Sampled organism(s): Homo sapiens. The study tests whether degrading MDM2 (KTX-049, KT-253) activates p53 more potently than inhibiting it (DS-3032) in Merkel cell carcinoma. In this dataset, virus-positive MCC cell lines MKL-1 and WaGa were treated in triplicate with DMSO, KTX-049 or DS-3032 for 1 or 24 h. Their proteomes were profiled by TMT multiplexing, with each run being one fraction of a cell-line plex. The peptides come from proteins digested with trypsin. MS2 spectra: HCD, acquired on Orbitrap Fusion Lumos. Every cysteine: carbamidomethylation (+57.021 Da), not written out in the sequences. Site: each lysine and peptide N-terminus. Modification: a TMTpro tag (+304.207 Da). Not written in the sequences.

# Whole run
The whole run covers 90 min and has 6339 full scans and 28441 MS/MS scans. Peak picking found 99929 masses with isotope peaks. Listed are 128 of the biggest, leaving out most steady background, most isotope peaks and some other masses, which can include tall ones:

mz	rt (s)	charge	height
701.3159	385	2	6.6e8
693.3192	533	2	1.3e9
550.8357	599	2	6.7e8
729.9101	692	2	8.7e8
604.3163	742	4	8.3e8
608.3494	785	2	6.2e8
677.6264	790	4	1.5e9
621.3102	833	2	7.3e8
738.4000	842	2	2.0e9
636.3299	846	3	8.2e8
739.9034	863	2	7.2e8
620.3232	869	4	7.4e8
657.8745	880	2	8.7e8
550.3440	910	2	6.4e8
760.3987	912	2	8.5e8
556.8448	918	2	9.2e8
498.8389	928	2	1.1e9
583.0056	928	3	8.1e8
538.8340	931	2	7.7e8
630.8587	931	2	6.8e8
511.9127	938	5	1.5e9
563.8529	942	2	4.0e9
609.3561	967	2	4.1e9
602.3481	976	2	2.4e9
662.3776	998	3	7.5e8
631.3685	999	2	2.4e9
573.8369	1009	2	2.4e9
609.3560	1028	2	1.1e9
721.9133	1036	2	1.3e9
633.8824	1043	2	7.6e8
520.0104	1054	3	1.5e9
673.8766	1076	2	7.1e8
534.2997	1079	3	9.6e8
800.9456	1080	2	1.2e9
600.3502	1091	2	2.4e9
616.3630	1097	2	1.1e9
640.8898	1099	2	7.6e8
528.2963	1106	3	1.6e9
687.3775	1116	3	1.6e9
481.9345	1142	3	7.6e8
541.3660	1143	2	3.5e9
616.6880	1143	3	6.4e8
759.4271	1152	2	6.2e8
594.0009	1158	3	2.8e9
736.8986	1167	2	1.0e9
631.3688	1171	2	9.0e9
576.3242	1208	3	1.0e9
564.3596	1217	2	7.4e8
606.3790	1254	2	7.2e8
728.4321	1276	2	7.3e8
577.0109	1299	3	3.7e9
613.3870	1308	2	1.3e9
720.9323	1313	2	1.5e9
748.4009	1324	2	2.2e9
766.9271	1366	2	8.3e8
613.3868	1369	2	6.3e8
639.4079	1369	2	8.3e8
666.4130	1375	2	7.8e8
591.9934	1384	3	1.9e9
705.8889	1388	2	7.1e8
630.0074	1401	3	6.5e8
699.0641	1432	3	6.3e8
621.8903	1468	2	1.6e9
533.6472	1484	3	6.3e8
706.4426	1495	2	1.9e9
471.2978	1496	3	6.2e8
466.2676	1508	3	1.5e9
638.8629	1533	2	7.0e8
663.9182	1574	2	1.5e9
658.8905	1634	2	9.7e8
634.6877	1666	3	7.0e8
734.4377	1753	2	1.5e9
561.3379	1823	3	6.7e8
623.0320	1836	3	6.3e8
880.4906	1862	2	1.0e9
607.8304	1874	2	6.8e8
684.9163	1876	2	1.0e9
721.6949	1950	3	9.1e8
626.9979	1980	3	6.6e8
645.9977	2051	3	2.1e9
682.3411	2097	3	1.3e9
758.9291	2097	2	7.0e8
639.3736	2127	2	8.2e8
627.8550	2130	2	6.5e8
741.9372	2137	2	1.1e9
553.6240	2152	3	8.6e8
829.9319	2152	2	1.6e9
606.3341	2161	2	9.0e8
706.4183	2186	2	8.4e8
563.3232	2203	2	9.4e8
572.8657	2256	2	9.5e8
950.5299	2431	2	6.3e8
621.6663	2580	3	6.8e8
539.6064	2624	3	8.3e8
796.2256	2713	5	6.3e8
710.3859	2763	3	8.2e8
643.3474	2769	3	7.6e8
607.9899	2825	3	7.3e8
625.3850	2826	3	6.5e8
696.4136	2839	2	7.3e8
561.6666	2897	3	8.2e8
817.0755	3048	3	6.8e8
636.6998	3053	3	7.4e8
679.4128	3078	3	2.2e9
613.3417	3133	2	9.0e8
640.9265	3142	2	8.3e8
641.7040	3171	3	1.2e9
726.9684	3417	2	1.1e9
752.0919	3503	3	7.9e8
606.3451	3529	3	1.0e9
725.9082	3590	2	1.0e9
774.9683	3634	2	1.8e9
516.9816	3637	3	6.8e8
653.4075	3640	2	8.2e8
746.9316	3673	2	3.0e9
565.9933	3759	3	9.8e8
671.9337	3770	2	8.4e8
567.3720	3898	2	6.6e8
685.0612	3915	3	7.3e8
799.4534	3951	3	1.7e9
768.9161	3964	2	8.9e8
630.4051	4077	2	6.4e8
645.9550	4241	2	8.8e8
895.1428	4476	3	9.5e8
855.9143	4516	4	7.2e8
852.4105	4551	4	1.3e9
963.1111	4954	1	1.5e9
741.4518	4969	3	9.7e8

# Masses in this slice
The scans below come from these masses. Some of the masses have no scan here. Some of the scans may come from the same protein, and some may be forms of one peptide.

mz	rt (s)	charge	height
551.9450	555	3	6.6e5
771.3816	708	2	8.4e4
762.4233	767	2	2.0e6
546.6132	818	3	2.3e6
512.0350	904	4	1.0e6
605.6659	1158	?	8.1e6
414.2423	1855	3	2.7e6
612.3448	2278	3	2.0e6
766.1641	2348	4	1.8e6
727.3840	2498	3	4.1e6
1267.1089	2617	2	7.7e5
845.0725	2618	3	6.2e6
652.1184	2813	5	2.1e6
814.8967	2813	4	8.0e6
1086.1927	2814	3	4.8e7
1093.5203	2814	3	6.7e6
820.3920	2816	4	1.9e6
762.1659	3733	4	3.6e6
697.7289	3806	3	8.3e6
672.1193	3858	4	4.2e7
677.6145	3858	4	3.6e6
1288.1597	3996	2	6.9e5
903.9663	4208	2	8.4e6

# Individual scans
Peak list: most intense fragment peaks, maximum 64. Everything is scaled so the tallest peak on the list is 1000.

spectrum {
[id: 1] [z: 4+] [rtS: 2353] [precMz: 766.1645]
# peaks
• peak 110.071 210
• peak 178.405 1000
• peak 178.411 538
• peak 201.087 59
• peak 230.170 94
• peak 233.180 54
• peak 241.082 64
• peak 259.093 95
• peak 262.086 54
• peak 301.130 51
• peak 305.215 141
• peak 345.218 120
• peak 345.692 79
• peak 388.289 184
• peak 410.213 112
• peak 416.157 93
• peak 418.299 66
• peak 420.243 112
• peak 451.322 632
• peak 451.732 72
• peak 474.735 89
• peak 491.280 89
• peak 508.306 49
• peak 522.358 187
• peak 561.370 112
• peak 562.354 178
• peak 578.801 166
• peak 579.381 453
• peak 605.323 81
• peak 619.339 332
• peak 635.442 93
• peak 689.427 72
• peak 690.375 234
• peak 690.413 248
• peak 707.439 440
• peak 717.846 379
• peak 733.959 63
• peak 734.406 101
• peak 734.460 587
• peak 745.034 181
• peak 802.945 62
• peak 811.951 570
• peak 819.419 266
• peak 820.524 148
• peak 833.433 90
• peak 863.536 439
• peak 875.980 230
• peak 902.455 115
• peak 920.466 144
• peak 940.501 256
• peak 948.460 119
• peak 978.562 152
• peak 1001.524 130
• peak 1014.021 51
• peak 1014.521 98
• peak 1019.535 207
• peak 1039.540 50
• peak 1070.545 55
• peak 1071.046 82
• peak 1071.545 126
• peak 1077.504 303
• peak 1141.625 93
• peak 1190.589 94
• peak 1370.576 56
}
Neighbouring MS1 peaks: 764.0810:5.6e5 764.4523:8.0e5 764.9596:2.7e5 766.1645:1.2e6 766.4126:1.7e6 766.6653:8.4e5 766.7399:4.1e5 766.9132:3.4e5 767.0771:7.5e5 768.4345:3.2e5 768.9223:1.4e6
Fragment assignments:
mz,ion
201.087,AE internal
241.082,EE-H2O internal
259.093,EE internal
262.086,M[Oxidation]N internal
305.215,tag ion
420.243,b1
451.322,y1
491.280,b2
561.370,y2-H2O
562.354,y2-NH3
579.381,y2
619.339,b3
689.427,y3-H2O
690.375,b4
690.413,y3-NH3
707.439,y3
802.945,b9-H2O++
811.951,b9++
819.419,b5
820.524,y4
875.980,b10++
920.466,a6
940.501,b11++
948.460,b6
1014.021,b12++
1014.521,b12++ 13C
1071.046,b13++
1071.545,b13++ 13C
1077.504,b7
1190.589,b8
Candidate: DAQAEEEIKQEM[Oxidation]NTLQQK (prob. 99%)

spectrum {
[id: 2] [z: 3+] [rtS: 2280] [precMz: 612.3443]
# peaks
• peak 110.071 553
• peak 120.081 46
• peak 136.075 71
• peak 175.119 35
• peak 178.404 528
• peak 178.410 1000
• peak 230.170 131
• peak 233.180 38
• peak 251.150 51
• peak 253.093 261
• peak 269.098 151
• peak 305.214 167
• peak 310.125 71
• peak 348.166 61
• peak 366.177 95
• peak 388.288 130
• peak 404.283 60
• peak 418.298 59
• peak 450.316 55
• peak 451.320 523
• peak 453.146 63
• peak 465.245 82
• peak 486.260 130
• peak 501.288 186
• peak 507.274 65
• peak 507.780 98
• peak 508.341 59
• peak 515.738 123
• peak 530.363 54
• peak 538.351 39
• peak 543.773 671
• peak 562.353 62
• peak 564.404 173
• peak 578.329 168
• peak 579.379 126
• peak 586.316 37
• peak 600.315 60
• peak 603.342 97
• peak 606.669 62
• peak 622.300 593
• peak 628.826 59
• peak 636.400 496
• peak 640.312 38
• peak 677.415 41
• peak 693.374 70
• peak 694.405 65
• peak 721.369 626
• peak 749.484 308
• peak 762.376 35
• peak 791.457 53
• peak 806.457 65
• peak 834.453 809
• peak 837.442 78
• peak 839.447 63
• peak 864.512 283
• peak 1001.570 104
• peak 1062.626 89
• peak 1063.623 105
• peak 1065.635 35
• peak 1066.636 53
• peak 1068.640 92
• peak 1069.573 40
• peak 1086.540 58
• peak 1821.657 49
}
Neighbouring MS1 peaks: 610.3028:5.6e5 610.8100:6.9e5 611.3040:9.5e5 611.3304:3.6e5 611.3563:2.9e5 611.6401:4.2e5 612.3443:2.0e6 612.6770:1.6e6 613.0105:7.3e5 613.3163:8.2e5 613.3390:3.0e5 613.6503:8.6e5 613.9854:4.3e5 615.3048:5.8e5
Fragment assignments:
mz,ion
110.071,imm. H
251.150,LH internal
253.093,HD internal
305.214,tag ion
366.177,LHD internal
451.320,y1
465.245,DVLH internal
486.260,b6++
501.288,y6++
507.274,b2
543.773,b7++
562.353,y2-NH3
579.379,y2
600.315,b8++
606.669,precursor-NH3+++
622.300,b3
628.826,b9++
636.400,y3
693.374,a4
721.369,b4
749.484,y4
806.457,a5
834.453,b5
864.512,y5
1001.570,y6
1086.540,b7
Candidate: SDDVLHDLGQK (prob. 99%)

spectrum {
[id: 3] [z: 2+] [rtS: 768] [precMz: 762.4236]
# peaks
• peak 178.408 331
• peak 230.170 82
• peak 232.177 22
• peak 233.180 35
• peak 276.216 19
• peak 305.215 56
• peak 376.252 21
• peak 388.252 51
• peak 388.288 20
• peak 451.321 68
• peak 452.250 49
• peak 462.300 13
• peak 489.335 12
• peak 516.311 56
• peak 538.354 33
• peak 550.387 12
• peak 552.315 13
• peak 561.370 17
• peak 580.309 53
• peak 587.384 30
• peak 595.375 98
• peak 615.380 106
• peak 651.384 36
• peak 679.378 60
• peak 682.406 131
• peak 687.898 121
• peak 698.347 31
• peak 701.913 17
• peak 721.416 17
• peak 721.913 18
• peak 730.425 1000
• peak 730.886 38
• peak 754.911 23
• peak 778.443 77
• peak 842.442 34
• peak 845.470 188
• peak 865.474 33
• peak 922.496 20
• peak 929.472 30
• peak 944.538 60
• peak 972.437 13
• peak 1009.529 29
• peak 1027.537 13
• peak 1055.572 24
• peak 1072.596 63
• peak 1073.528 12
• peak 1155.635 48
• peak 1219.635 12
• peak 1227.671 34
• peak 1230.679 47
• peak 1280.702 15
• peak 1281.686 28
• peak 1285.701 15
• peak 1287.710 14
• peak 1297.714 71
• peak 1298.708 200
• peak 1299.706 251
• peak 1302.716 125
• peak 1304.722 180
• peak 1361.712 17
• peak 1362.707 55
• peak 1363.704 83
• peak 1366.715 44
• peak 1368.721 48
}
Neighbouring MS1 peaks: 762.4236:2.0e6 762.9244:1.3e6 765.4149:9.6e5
Fragment assignments:
mz,ion
305.215,tag ion
451.321,y1
452.250,b1
516.311,b2-CH4SO
538.354,y2
552.315,a2
580.309,b2
595.375,y3
615.380,b3-CH4SO
651.384,a3
679.378,b3
682.406,y4
730.425,precursor-CH4SO++
778.443,b4-CH4SO
842.442,b4
845.470,y5
865.474,b5-CH4SO
922.496,b6-CH4SO
929.472,b5
944.538,y6
1009.529,b7-CH4SO
1055.572,y7-NH3
1072.596,y7
1073.528,b7
Candidate: M[Oxidation]QVYSGSK (prob. 99%)

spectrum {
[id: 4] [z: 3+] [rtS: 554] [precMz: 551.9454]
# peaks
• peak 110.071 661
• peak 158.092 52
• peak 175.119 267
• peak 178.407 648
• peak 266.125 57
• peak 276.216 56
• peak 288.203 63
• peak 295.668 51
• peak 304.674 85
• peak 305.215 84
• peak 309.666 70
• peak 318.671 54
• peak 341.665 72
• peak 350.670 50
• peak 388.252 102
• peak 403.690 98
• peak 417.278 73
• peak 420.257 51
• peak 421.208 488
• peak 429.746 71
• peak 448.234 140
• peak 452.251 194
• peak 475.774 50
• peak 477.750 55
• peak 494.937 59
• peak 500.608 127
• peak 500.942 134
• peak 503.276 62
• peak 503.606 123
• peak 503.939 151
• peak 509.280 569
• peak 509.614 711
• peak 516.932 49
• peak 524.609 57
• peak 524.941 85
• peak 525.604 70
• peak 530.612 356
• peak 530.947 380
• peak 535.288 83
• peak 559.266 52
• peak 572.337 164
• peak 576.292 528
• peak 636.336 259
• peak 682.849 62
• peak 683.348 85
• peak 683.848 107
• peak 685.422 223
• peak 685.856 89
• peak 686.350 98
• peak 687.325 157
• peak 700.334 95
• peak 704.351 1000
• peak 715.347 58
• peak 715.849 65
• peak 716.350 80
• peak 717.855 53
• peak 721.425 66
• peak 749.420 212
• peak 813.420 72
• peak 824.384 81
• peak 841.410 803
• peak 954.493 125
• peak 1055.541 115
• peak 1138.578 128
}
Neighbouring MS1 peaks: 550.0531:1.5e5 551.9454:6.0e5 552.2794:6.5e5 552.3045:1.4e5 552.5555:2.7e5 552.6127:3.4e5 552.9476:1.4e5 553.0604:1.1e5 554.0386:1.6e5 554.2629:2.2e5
Fragment assignments:
mz,ion
110.071,imm. H
158.092,y1-NH3
175.119,y1
266.125,HQ internal
288.203,y2
305.215,tag ion
421.208,y6++
448.234,y3
452.251,b1
477.750,y7++
530.612,precursor-CH4SO+++
530.947,precursor-CH4SO+++ 13C
535.288,b2-CH4SO
559.266,y4-NH3
576.292,y4
636.336,b3-CH4SO
687.325,y5-NH3
700.334,b3
704.351,y5
749.420,b4-CH4SO
813.420,b4
824.384,y6-NH3
841.410,y6
954.493,y7
1055.541,y8
1138.578,y9-CH4SO
Candidate: M[Oxidation]M[Oxidation]TLHQQCIR (prob. 99%)

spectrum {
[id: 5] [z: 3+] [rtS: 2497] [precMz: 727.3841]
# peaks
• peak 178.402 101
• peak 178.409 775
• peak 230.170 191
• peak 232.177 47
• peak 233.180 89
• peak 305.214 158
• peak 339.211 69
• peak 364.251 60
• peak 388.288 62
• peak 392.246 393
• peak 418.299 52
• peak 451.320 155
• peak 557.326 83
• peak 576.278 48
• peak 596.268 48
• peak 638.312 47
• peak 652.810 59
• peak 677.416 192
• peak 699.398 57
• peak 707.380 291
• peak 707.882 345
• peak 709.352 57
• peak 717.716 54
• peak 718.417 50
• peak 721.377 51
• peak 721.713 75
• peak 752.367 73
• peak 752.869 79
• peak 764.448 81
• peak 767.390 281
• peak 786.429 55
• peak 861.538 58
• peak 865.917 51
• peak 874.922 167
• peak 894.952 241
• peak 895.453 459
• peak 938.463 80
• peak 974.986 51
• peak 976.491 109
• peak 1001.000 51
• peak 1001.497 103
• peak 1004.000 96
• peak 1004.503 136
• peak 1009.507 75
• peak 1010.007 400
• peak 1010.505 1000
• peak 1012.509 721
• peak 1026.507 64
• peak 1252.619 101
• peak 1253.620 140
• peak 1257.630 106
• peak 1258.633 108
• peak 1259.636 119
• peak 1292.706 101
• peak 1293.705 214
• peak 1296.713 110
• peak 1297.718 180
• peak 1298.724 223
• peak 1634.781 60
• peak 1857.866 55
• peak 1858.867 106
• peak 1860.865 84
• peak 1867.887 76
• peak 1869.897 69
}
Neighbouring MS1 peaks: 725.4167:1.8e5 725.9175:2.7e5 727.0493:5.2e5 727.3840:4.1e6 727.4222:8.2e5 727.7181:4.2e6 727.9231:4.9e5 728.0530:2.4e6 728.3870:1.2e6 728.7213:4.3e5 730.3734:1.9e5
Fragment assignments:
mz,ion
305.214,tag ion
339.211,y3++
364.251,a1
392.246,b1
451.320,y1
677.416,y3
707.380,y10++
707.882,y10++ 13C
721.377,precursor-H2O+++
721.713,precursor-NH3+++
764.448,y4
767.390,b4
894.952,y13++
895.453,y13++ 13C
938.463,b6
Candidate: SPYDGNETLLSPEK with a sodium ion in place of a proton (+21.982 Da) (unlocalised) (prob. 40%)

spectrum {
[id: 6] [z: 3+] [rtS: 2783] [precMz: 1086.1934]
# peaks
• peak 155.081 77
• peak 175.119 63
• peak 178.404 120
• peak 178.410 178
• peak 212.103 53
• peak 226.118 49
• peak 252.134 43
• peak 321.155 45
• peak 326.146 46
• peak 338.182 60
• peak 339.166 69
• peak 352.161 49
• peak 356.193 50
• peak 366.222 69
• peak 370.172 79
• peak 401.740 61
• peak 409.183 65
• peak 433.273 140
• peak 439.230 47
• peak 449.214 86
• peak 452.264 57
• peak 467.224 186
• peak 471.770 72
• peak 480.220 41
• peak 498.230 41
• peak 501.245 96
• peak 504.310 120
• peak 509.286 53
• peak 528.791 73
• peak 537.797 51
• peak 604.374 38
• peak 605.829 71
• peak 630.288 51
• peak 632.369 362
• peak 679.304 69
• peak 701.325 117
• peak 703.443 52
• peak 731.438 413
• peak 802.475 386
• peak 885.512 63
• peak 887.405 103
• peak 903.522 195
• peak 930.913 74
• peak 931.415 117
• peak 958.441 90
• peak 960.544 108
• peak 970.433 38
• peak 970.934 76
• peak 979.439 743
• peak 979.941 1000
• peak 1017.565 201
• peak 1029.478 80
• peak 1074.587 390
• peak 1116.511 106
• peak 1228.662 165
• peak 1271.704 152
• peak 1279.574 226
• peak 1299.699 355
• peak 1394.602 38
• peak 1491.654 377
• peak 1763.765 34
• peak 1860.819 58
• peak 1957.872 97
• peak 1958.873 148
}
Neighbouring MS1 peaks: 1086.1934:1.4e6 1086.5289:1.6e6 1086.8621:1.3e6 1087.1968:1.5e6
Fragment assignments:
mz,ion
155.081,GP internal
175.119,y1
212.103,GGP internal
226.118,QP internal
252.134,PPG internal
321.155,y2-NH3
338.182,y2
339.166,PPGS internal
370.172,PGSQ internal
433.273,b1
467.224,PPGSQ internal
501.245,y3
504.310,b2
604.374,a3
630.288,y4
632.369,b3
701.325,y5
703.443,a4
731.438,b4
802.475,b5
885.512,b6-H2O
887.405,y6
903.522,b6
930.913,y16++
931.415,y16++ 13C
958.441,y7
960.544,b7
970.433,y17-H2O++
970.934,y17-NH3++
979.439,y17++
979.941,y17++ 13C
1017.565,b8
1029.478,y8
1074.587,b9
1116.511,y9
1228.662,b11
1271.704,a12
1279.574,y10
1299.699,b12
1394.602,y11
1491.654,y12
1763.765,y15
1860.819,y16
1957.872,y17
1958.873,y17 13C
Candidate: QAQVATGGGPGAPPGSQPDYSAAWAEYYR (prob. 99%)

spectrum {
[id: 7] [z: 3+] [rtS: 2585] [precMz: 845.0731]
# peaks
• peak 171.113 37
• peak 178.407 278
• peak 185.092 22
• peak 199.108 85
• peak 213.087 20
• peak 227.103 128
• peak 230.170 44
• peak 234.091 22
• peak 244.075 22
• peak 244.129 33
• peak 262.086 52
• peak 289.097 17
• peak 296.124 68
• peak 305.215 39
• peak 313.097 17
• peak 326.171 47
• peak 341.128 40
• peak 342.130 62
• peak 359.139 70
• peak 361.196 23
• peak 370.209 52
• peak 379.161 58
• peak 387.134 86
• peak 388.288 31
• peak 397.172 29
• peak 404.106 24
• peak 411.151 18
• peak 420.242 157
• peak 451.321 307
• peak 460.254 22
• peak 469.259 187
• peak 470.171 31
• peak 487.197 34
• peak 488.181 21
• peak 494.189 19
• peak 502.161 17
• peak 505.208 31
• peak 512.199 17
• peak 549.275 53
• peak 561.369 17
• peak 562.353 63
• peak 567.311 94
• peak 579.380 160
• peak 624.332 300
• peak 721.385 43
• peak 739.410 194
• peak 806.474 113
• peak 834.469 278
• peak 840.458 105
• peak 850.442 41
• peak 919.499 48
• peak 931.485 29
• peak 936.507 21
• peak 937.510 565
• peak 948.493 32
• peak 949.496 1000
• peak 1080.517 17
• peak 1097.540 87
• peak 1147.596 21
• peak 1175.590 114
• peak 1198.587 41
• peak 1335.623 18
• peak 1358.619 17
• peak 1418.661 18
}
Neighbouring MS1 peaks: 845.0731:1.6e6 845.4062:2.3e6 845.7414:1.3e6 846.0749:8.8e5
Fragment assignments:
mz,ion
171.113,PT-CO internal
185.092,DP-CO internal
199.108,PT internal
213.087,DP internal
227.103,PE internal
234.091,CT-CO internal
244.075,CT-H2O internal
262.086,CT internal
289.097,CQ internal
305.215,tag ion
326.171,PID internal
341.128,TCP-H2O internal
342.130,DPE internal
359.139,TCP internal
370.209,y3++
387.134,PEC internal
420.242,b1
451.321,y1
460.254,y5-H2O++
469.259,y5++
487.197,PTCQ internal
488.181,PECT internal
502.161,DPEC internal
549.275,y6++
561.369,y2-H2O
562.353,y2-NH3
567.311,b2
579.380,y2
624.332,b3
721.385,b4
739.410,y3
806.474,a5
834.469,b5
840.458,y4
919.499,y5-H2O
931.485,b6-H2O
937.510,y5
949.496,b6
1080.517,y6-NH3
1097.540,y6
1147.596,a8
1175.590,b8
1198.587,y7
1335.623,b9
1358.619,y8
1418.661,b10-H2O
Candidate: DFGPIDPECTCPTCQK (prob. 99%)

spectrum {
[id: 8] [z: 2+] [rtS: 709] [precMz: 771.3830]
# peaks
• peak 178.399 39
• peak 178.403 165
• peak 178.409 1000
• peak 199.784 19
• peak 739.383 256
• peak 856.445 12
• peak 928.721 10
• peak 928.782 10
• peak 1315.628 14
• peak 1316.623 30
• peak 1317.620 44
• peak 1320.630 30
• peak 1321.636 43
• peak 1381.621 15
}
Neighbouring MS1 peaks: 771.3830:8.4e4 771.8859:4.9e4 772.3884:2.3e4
Fragment assignments: no assignments
Candidate: not identified

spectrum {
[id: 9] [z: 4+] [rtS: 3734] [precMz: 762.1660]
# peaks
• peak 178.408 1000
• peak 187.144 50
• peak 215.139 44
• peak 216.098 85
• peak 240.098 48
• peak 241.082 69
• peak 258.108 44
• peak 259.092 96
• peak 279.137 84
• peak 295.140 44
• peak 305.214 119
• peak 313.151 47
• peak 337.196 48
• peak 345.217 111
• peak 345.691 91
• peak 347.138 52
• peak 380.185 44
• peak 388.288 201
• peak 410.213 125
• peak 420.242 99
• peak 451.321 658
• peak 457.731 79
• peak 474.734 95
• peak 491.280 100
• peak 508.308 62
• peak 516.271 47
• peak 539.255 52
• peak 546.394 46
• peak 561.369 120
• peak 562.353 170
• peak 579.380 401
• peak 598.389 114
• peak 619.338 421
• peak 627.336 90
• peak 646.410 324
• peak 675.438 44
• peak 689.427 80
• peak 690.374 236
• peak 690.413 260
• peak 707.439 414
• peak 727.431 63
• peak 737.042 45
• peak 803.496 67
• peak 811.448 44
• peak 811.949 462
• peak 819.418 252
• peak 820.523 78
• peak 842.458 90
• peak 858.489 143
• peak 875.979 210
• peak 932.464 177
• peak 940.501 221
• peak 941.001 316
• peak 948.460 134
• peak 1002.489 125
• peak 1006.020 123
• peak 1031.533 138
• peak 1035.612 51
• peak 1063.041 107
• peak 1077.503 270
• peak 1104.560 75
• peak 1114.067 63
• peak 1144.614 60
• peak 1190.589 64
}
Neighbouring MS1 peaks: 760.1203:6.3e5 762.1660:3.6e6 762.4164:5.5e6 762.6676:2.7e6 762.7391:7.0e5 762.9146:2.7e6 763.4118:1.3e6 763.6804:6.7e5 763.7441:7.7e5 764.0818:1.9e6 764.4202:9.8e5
Compared with scan 1, this peptide measures about 15.99 Da lighter. Recurring here: that scan's b8, b9++, b10++, b11++, y1, y2, y3 and y4. Shifted by that mass, divided by the ion's charge: that scan's b12++ to 1006.020, b13++ to 1063.041.
Fragment assignments:
mz,ion
187.144,TL-CO internal
215.139,TL internal
216.098,NT internal
240.098,QE-H2O internal
241.082,EE-H2O internal
258.108,QE internal
259.092,EE internal
305.214,tag ion
347.138,MNT internal
420.242,b1
451.321,y1
491.280,b2
546.394,IK internal
561.369,y2-H2O
562.353,y2-NH3
579.380,y2
619.338,b3
675.438,EIK internal
689.427,y3-H2O
690.374,b4
690.413,y3-NH3
707.439,y3
803.496,y4-NH3
811.949,b9++
819.418,b5
820.523,y4
875.979,b10++
940.501,b11++
941.001,b11++ 13C
948.460,b6
1006.020,b12++
1035.612,y6
1063.041,b13++
1077.503,b7
1104.560,b14-H2O++
1190.589,b8
Candidate: DAQAEEEIKQEMNTLQQK (prob. 99%)

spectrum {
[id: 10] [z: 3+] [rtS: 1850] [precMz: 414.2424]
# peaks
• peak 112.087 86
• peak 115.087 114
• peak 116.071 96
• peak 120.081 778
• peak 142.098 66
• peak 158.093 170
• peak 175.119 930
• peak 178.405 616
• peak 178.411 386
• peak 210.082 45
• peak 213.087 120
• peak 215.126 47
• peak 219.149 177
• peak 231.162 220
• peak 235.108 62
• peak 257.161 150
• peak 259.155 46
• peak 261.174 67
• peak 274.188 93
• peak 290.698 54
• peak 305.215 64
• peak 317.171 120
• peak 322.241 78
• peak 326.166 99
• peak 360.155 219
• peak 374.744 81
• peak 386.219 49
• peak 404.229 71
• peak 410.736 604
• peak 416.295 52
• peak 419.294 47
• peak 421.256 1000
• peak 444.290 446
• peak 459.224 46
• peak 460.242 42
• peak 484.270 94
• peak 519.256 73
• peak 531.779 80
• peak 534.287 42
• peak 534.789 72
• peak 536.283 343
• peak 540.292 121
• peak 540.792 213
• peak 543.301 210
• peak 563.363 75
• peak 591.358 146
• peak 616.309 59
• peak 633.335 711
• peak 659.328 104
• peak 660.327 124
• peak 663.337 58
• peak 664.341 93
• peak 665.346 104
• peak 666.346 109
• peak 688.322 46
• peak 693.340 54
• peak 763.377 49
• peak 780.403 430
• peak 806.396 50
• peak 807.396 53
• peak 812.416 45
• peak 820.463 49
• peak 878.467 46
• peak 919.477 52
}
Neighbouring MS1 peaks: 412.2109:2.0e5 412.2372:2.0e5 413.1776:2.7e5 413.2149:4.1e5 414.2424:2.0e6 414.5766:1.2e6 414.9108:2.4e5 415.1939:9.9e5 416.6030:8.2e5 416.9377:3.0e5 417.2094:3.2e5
Fragment assignments:
mz,ion
112.087,imm. R-NH3
120.081,imm. F
158.093,y1-NH3
175.119,y1
213.087,PD internal
231.162,b1++
257.161,y2-NH3
274.188,y2
305.215,tag ion
317.171,y5++
360.155,FPD internal
404.229,y3-NH3
410.736,b4++
421.256,y3
459.224,PDFV internal
484.270,b5++
519.256,y4-NH3
536.283,y4
591.358,b2-NH3
616.309,y5-NH3
633.335,y5
763.377,y6-NH3
780.403,y6
820.463,b4
Candidate: RFPDFVR (prob. 99%)

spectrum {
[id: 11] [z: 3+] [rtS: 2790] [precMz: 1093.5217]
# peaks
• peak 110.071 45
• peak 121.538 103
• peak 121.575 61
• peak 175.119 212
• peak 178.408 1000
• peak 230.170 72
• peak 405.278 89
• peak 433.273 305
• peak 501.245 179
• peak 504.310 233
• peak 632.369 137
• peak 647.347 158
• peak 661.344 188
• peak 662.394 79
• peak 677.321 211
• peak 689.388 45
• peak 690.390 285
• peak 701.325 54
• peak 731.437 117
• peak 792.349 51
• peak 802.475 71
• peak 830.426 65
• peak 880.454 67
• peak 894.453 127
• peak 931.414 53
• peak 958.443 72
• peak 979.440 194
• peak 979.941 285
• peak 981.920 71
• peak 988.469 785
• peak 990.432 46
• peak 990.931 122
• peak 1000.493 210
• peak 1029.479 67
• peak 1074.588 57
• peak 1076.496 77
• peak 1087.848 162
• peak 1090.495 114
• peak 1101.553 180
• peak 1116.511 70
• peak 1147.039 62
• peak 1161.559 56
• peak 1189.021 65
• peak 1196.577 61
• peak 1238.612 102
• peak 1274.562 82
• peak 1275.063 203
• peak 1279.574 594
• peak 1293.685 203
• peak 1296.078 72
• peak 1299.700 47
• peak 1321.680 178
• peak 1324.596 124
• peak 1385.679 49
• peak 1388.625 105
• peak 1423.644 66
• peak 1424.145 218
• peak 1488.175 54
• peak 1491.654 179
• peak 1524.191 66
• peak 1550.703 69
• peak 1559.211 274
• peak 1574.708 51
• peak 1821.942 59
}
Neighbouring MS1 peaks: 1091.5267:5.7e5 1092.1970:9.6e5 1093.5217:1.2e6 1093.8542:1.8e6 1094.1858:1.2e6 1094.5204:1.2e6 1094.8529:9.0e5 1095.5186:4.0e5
Compared with scan 6, the neutral mass is about 21.98 Da heavier. Recurring here: that scan's b12, y1, y3, y5, y7, y8, y9 and y10. Shifted by that mass, divided by the ion's charge: scan 6's y17++ to 990.432.
Fragment assignments:
mz,ion
175.119,y1
405.278,a1
433.273,b1
501.245,y3
504.310,b2
632.369,b3
701.325,y5
731.437,b4
802.475,b5
958.443,y7
981.920,y17-NH3++
990.432,y17++
1029.479,y8
1074.588,b9
1087.848,precursor-NH3+++
1116.511,y9
1274.562,y25++
1275.063,y25++ 13C
1279.574,y10
1299.700,b12
1423.644,y28++
Candidate: QAQVATGGGPGAPPGSQPDYSAAWAEYYR and a sodium ion in place of a proton (+21.982 Da), position not fixed by the fragments (prob. 90%)

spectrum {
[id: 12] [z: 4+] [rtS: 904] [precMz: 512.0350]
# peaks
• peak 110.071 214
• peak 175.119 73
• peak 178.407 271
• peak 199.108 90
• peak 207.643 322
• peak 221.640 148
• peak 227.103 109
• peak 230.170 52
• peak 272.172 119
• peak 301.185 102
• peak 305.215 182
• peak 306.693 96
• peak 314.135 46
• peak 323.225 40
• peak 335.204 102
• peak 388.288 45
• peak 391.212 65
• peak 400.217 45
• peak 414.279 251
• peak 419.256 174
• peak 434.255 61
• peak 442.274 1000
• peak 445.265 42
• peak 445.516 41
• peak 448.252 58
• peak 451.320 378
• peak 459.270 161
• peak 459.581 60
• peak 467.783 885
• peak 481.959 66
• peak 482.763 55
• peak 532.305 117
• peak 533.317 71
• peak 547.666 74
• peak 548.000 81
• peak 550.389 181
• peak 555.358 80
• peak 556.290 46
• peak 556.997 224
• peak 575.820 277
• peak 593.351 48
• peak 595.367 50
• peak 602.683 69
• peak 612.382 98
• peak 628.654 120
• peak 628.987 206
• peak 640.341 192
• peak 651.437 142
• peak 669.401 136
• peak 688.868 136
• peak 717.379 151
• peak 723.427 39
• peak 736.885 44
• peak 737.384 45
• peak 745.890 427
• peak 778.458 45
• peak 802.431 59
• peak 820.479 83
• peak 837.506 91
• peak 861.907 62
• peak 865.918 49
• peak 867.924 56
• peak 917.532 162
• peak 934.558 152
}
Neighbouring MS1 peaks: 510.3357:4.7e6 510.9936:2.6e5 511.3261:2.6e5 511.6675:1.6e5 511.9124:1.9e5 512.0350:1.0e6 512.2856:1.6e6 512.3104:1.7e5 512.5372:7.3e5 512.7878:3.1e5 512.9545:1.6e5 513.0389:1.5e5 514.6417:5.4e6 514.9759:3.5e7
Fragment assignments:
mz,ion
110.071,imm. H
175.119,y1
199.108,PE-CO internal
221.640,b1++
227.103,PE internal
272.172,y2
305.215,tag ion
306.693,b3++
314.135,PES internal
335.204,b4++
414.279,a1
419.256,y7++
442.274,b1
448.252,b6++
459.270,y8-NH3++
459.581,y12+++
467.783,y8++
482.763,b7-H2O++
532.305,y9++
555.358,b2
556.290,b8++
575.820,y10++
595.367,y5-NH3
612.382,b3
640.341,y11++
669.401,b4
688.868,y12++
723.427,y6-NH3
736.885,y14-H2O++
737.384,y14-H2O++ 13C
745.890,y14++
802.431,y15++
820.479,y7-NH3
837.506,y7
917.532,y8-NH3
934.558,y8
Candidate: HIGGPESEPPQALRPR (prob. 99%)

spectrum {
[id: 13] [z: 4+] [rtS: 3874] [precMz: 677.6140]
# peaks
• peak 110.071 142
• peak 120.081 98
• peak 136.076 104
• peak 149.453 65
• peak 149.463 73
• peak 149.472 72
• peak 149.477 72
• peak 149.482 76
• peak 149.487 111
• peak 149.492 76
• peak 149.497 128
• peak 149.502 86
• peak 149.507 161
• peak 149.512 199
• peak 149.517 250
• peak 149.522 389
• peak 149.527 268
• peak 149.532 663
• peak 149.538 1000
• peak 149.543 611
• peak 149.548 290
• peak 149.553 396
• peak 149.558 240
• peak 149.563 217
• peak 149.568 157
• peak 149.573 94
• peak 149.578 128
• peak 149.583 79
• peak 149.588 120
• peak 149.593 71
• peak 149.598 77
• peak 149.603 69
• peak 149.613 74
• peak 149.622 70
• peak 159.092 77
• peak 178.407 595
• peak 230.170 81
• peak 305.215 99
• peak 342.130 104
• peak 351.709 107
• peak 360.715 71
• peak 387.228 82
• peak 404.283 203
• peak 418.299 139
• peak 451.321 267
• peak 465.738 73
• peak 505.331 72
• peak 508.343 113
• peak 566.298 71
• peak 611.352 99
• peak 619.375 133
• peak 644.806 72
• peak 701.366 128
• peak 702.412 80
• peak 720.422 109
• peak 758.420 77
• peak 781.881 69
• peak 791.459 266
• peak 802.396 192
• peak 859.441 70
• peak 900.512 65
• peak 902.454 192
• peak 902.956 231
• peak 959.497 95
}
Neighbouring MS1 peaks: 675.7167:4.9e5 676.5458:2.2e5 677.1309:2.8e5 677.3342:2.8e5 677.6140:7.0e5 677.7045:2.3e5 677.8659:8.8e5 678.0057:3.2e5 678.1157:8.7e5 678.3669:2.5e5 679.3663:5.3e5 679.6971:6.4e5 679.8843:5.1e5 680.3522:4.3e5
Fragment assignments: no assignments
Candidate: unidentified

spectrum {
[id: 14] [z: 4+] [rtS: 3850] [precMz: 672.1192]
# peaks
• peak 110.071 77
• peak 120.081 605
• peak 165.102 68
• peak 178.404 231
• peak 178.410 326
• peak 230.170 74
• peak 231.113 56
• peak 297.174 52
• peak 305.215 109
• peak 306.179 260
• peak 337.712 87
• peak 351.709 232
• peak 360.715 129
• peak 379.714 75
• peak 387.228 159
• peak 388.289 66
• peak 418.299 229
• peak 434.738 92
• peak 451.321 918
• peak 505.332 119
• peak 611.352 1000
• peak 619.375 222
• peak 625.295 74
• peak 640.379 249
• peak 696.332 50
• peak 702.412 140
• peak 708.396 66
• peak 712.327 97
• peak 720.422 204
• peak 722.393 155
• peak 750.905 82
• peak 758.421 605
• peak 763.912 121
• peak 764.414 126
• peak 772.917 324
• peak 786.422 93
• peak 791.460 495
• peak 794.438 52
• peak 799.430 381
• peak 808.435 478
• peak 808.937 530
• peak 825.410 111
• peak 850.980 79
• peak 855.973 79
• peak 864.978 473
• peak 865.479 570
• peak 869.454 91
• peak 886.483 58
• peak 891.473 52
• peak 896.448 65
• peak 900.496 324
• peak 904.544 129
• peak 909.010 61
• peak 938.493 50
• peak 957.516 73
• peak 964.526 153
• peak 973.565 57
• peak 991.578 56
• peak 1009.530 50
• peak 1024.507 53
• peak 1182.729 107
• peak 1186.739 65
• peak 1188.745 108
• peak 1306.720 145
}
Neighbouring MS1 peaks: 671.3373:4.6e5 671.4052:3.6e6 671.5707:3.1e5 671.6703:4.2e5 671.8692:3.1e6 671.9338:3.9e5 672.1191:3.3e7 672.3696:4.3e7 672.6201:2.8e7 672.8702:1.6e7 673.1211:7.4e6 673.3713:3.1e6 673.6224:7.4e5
Fragment assignments:
mz,ion
110.071,imm. H
120.081,imm. F
305.215,tag ion
306.179,y2++
379.714,y3++
418.299,b1
451.321,y1
505.332,b2
611.352,y2
619.375,b3
702.412,b4-H2O
720.422,b4
722.393,b11++
758.421,y3
763.912,b12-H2O++
764.414,b12-H2O++ 13C
772.917,b12++
791.460,b5
799.430,b13-H2O++
808.435,b13++
808.937,b13++ 13C
855.973,b14-H2O++
864.978,b14++
865.479,b14++ 13C
869.454,y4-NH3
886.483,y4
900.496,b15++
904.544,b6
957.516,y5
964.526,b16++
973.565,b7-H2O
991.578,b7
1306.720,b10
Candidate: ISNTAISISDHTALAQFCK (prob. 99%)

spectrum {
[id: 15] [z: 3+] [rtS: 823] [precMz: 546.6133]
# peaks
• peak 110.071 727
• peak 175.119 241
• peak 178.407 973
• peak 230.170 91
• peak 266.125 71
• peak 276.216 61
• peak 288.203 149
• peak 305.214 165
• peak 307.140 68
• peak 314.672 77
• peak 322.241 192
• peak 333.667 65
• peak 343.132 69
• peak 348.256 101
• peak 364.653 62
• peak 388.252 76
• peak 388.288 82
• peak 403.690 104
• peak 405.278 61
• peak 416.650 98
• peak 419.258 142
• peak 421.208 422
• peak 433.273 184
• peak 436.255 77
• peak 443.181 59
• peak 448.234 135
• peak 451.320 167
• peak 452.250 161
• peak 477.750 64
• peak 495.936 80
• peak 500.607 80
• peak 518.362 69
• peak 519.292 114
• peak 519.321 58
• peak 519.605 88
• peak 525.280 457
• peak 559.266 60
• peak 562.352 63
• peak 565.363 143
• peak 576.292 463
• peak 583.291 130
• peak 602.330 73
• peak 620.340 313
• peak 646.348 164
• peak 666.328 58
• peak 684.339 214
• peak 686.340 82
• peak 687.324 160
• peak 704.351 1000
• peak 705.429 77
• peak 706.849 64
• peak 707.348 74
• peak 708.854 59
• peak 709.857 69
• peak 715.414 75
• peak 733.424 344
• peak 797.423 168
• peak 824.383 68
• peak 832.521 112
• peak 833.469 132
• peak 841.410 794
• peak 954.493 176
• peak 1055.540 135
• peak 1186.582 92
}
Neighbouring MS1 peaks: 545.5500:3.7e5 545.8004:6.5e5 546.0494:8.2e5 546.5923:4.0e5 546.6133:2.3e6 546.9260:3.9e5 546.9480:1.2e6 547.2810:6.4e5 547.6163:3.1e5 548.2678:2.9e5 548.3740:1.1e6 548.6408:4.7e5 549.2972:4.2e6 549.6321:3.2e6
Against scan 4, the neutral mass is about 16.00 Da lighter. Recurring here: scan 4's y3, y4, y5, y6, y6++, y7, y7++ and y8. Shifted by that mass: that scan's b3 to 684.339, b4 to 797.423.
Fragment assignments:
mz,ion
110.071,imm. H
175.119,y1
266.125,HQ internal
288.203,y2
305.214,tag ion
421.208,y6++
448.234,y3
452.250,b1
477.750,y7++
519.292,b2-CH4SO
525.280,precursor-CH4SO+++
559.266,y4-NH3
576.292,y4
583.291,b2
620.340,b3-CH4SO
666.328,b3-H2O
684.339,b3
687.324,y5-NH3
704.351,y5
733.424,b4-CH4SO
797.423,b4
824.383,y6-NH3
841.410,y6
954.493,y7
1055.540,y8
1186.582,y9
Candidate: M[Oxidation]MTLHQQCIR (prob. 95%)

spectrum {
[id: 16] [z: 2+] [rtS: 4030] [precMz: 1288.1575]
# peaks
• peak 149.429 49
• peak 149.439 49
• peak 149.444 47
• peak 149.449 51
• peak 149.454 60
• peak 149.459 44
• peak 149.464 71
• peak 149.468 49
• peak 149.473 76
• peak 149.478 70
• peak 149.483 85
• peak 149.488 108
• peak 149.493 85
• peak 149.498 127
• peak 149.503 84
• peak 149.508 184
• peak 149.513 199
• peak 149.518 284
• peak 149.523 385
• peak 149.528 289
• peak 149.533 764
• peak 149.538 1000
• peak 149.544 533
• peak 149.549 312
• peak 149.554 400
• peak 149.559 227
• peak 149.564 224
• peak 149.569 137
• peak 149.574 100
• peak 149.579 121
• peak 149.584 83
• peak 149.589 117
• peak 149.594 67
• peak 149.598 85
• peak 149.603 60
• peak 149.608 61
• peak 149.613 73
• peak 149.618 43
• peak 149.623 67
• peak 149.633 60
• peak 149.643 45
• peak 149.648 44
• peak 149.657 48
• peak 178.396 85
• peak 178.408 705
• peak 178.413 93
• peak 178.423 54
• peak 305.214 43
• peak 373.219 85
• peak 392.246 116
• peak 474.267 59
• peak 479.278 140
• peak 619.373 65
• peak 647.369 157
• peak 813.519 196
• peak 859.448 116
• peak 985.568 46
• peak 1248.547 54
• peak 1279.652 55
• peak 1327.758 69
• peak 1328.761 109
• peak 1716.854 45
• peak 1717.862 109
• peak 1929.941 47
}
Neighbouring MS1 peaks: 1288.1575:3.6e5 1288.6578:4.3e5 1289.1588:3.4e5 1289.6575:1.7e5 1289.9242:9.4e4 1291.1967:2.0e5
Fragment assignments:
mz,ion
305.214,tag ion
373.219,y3
392.246,b1
474.267,y4
479.278,b2
619.373,a4
647.369,b4
813.519,y7
859.448,b6
985.568,y9
1248.547,b10
1327.758,y12
1328.761,y12 13C
1716.854,y16
Candidate: SSPAPDGCGDQTLGDLLLTPTR (prob. 90%)

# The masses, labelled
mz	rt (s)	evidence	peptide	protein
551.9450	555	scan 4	M[Oxidation]M[Oxidation]TLHQQCIR	ELOA
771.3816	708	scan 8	not assigned	-
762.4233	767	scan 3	M[Oxidation]QVYSGSK	ELOA
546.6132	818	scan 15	M[Oxidation]MTLHQQCIR	ELOA
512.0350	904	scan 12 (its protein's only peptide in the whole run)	HIGGPESEPPQALRPR	CLCC1 (rests on one peptide)
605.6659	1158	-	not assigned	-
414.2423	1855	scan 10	RFPDFVR	QTRT1
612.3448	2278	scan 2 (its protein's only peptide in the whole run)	SDDVLHDLGQK	KIAA0586 (rests on one peptide)
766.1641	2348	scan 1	DAQAEEEIKQEM[Oxidation]NTLQQK	SMC1A
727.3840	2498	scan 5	SPYDGNETLLSPEK and a sodium ion in place of a proton (+21.982 Da), position not fixed by the fragments (only a guess)	QTRT1, if the peptide is right
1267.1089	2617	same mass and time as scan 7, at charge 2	DFGPIDPECTCPTCQK	QTRT1
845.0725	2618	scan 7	DFGPIDPECTCPTCQK	QTRT1
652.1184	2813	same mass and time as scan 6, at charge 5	QAQVATGGGPGAPPGSQPDYSAAWAEYYR	KHSRP
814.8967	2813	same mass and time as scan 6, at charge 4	QAQVATGGGPGAPPGSQPDYSAAWAEYYR	KHSRP
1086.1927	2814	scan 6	QAQVATGGGPGAPPGSQPDYSAAWAEYYR	KHSRP
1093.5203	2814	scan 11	QAQVATGGGPGAPPGSQPDYSAAWAEYYR, carrying a sodium ion in place of a proton (+21.982 Da) at an undetermined site	KHSRP
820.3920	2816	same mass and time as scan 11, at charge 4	QAQVATGGGPGAPPGSQPDYSAAWAEYYR with a sodium ion in place of a proton (+21.982 Da); the site is not settled	KHSRP
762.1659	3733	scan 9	DAQAEEEIKQEMNTLQQK	SMC1A
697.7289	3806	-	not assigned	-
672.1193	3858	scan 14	ISNTAISISDHTALAQFCK	GART
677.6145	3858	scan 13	not assigned	-
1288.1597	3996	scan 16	SSPAPDGCGDQTLGDLLLTPTR	GART
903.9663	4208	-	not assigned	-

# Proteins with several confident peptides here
- Scans 3, 4 and 15: 2 peptides of Elongin-A (ELOA, Q14241). These scans cover residues 534-541 and 548-557 of its 772 residues.
- Scans 7 and 10: 2 peptides of Queuine tRNA-ribosyltransferase catalytic subunit 1 (QTRT1, Q9BXR0). These scans cover residues 309-324 and 368-374 of its 403 residues. Scan 5 may belong here too.
- Scans 14 and 16: 2 peptides of Trifunctional purine biosynthetic protein adenosine-3 (GART, P22102). These scans cover residues 45-63 and 639-660 of its 1010 residues.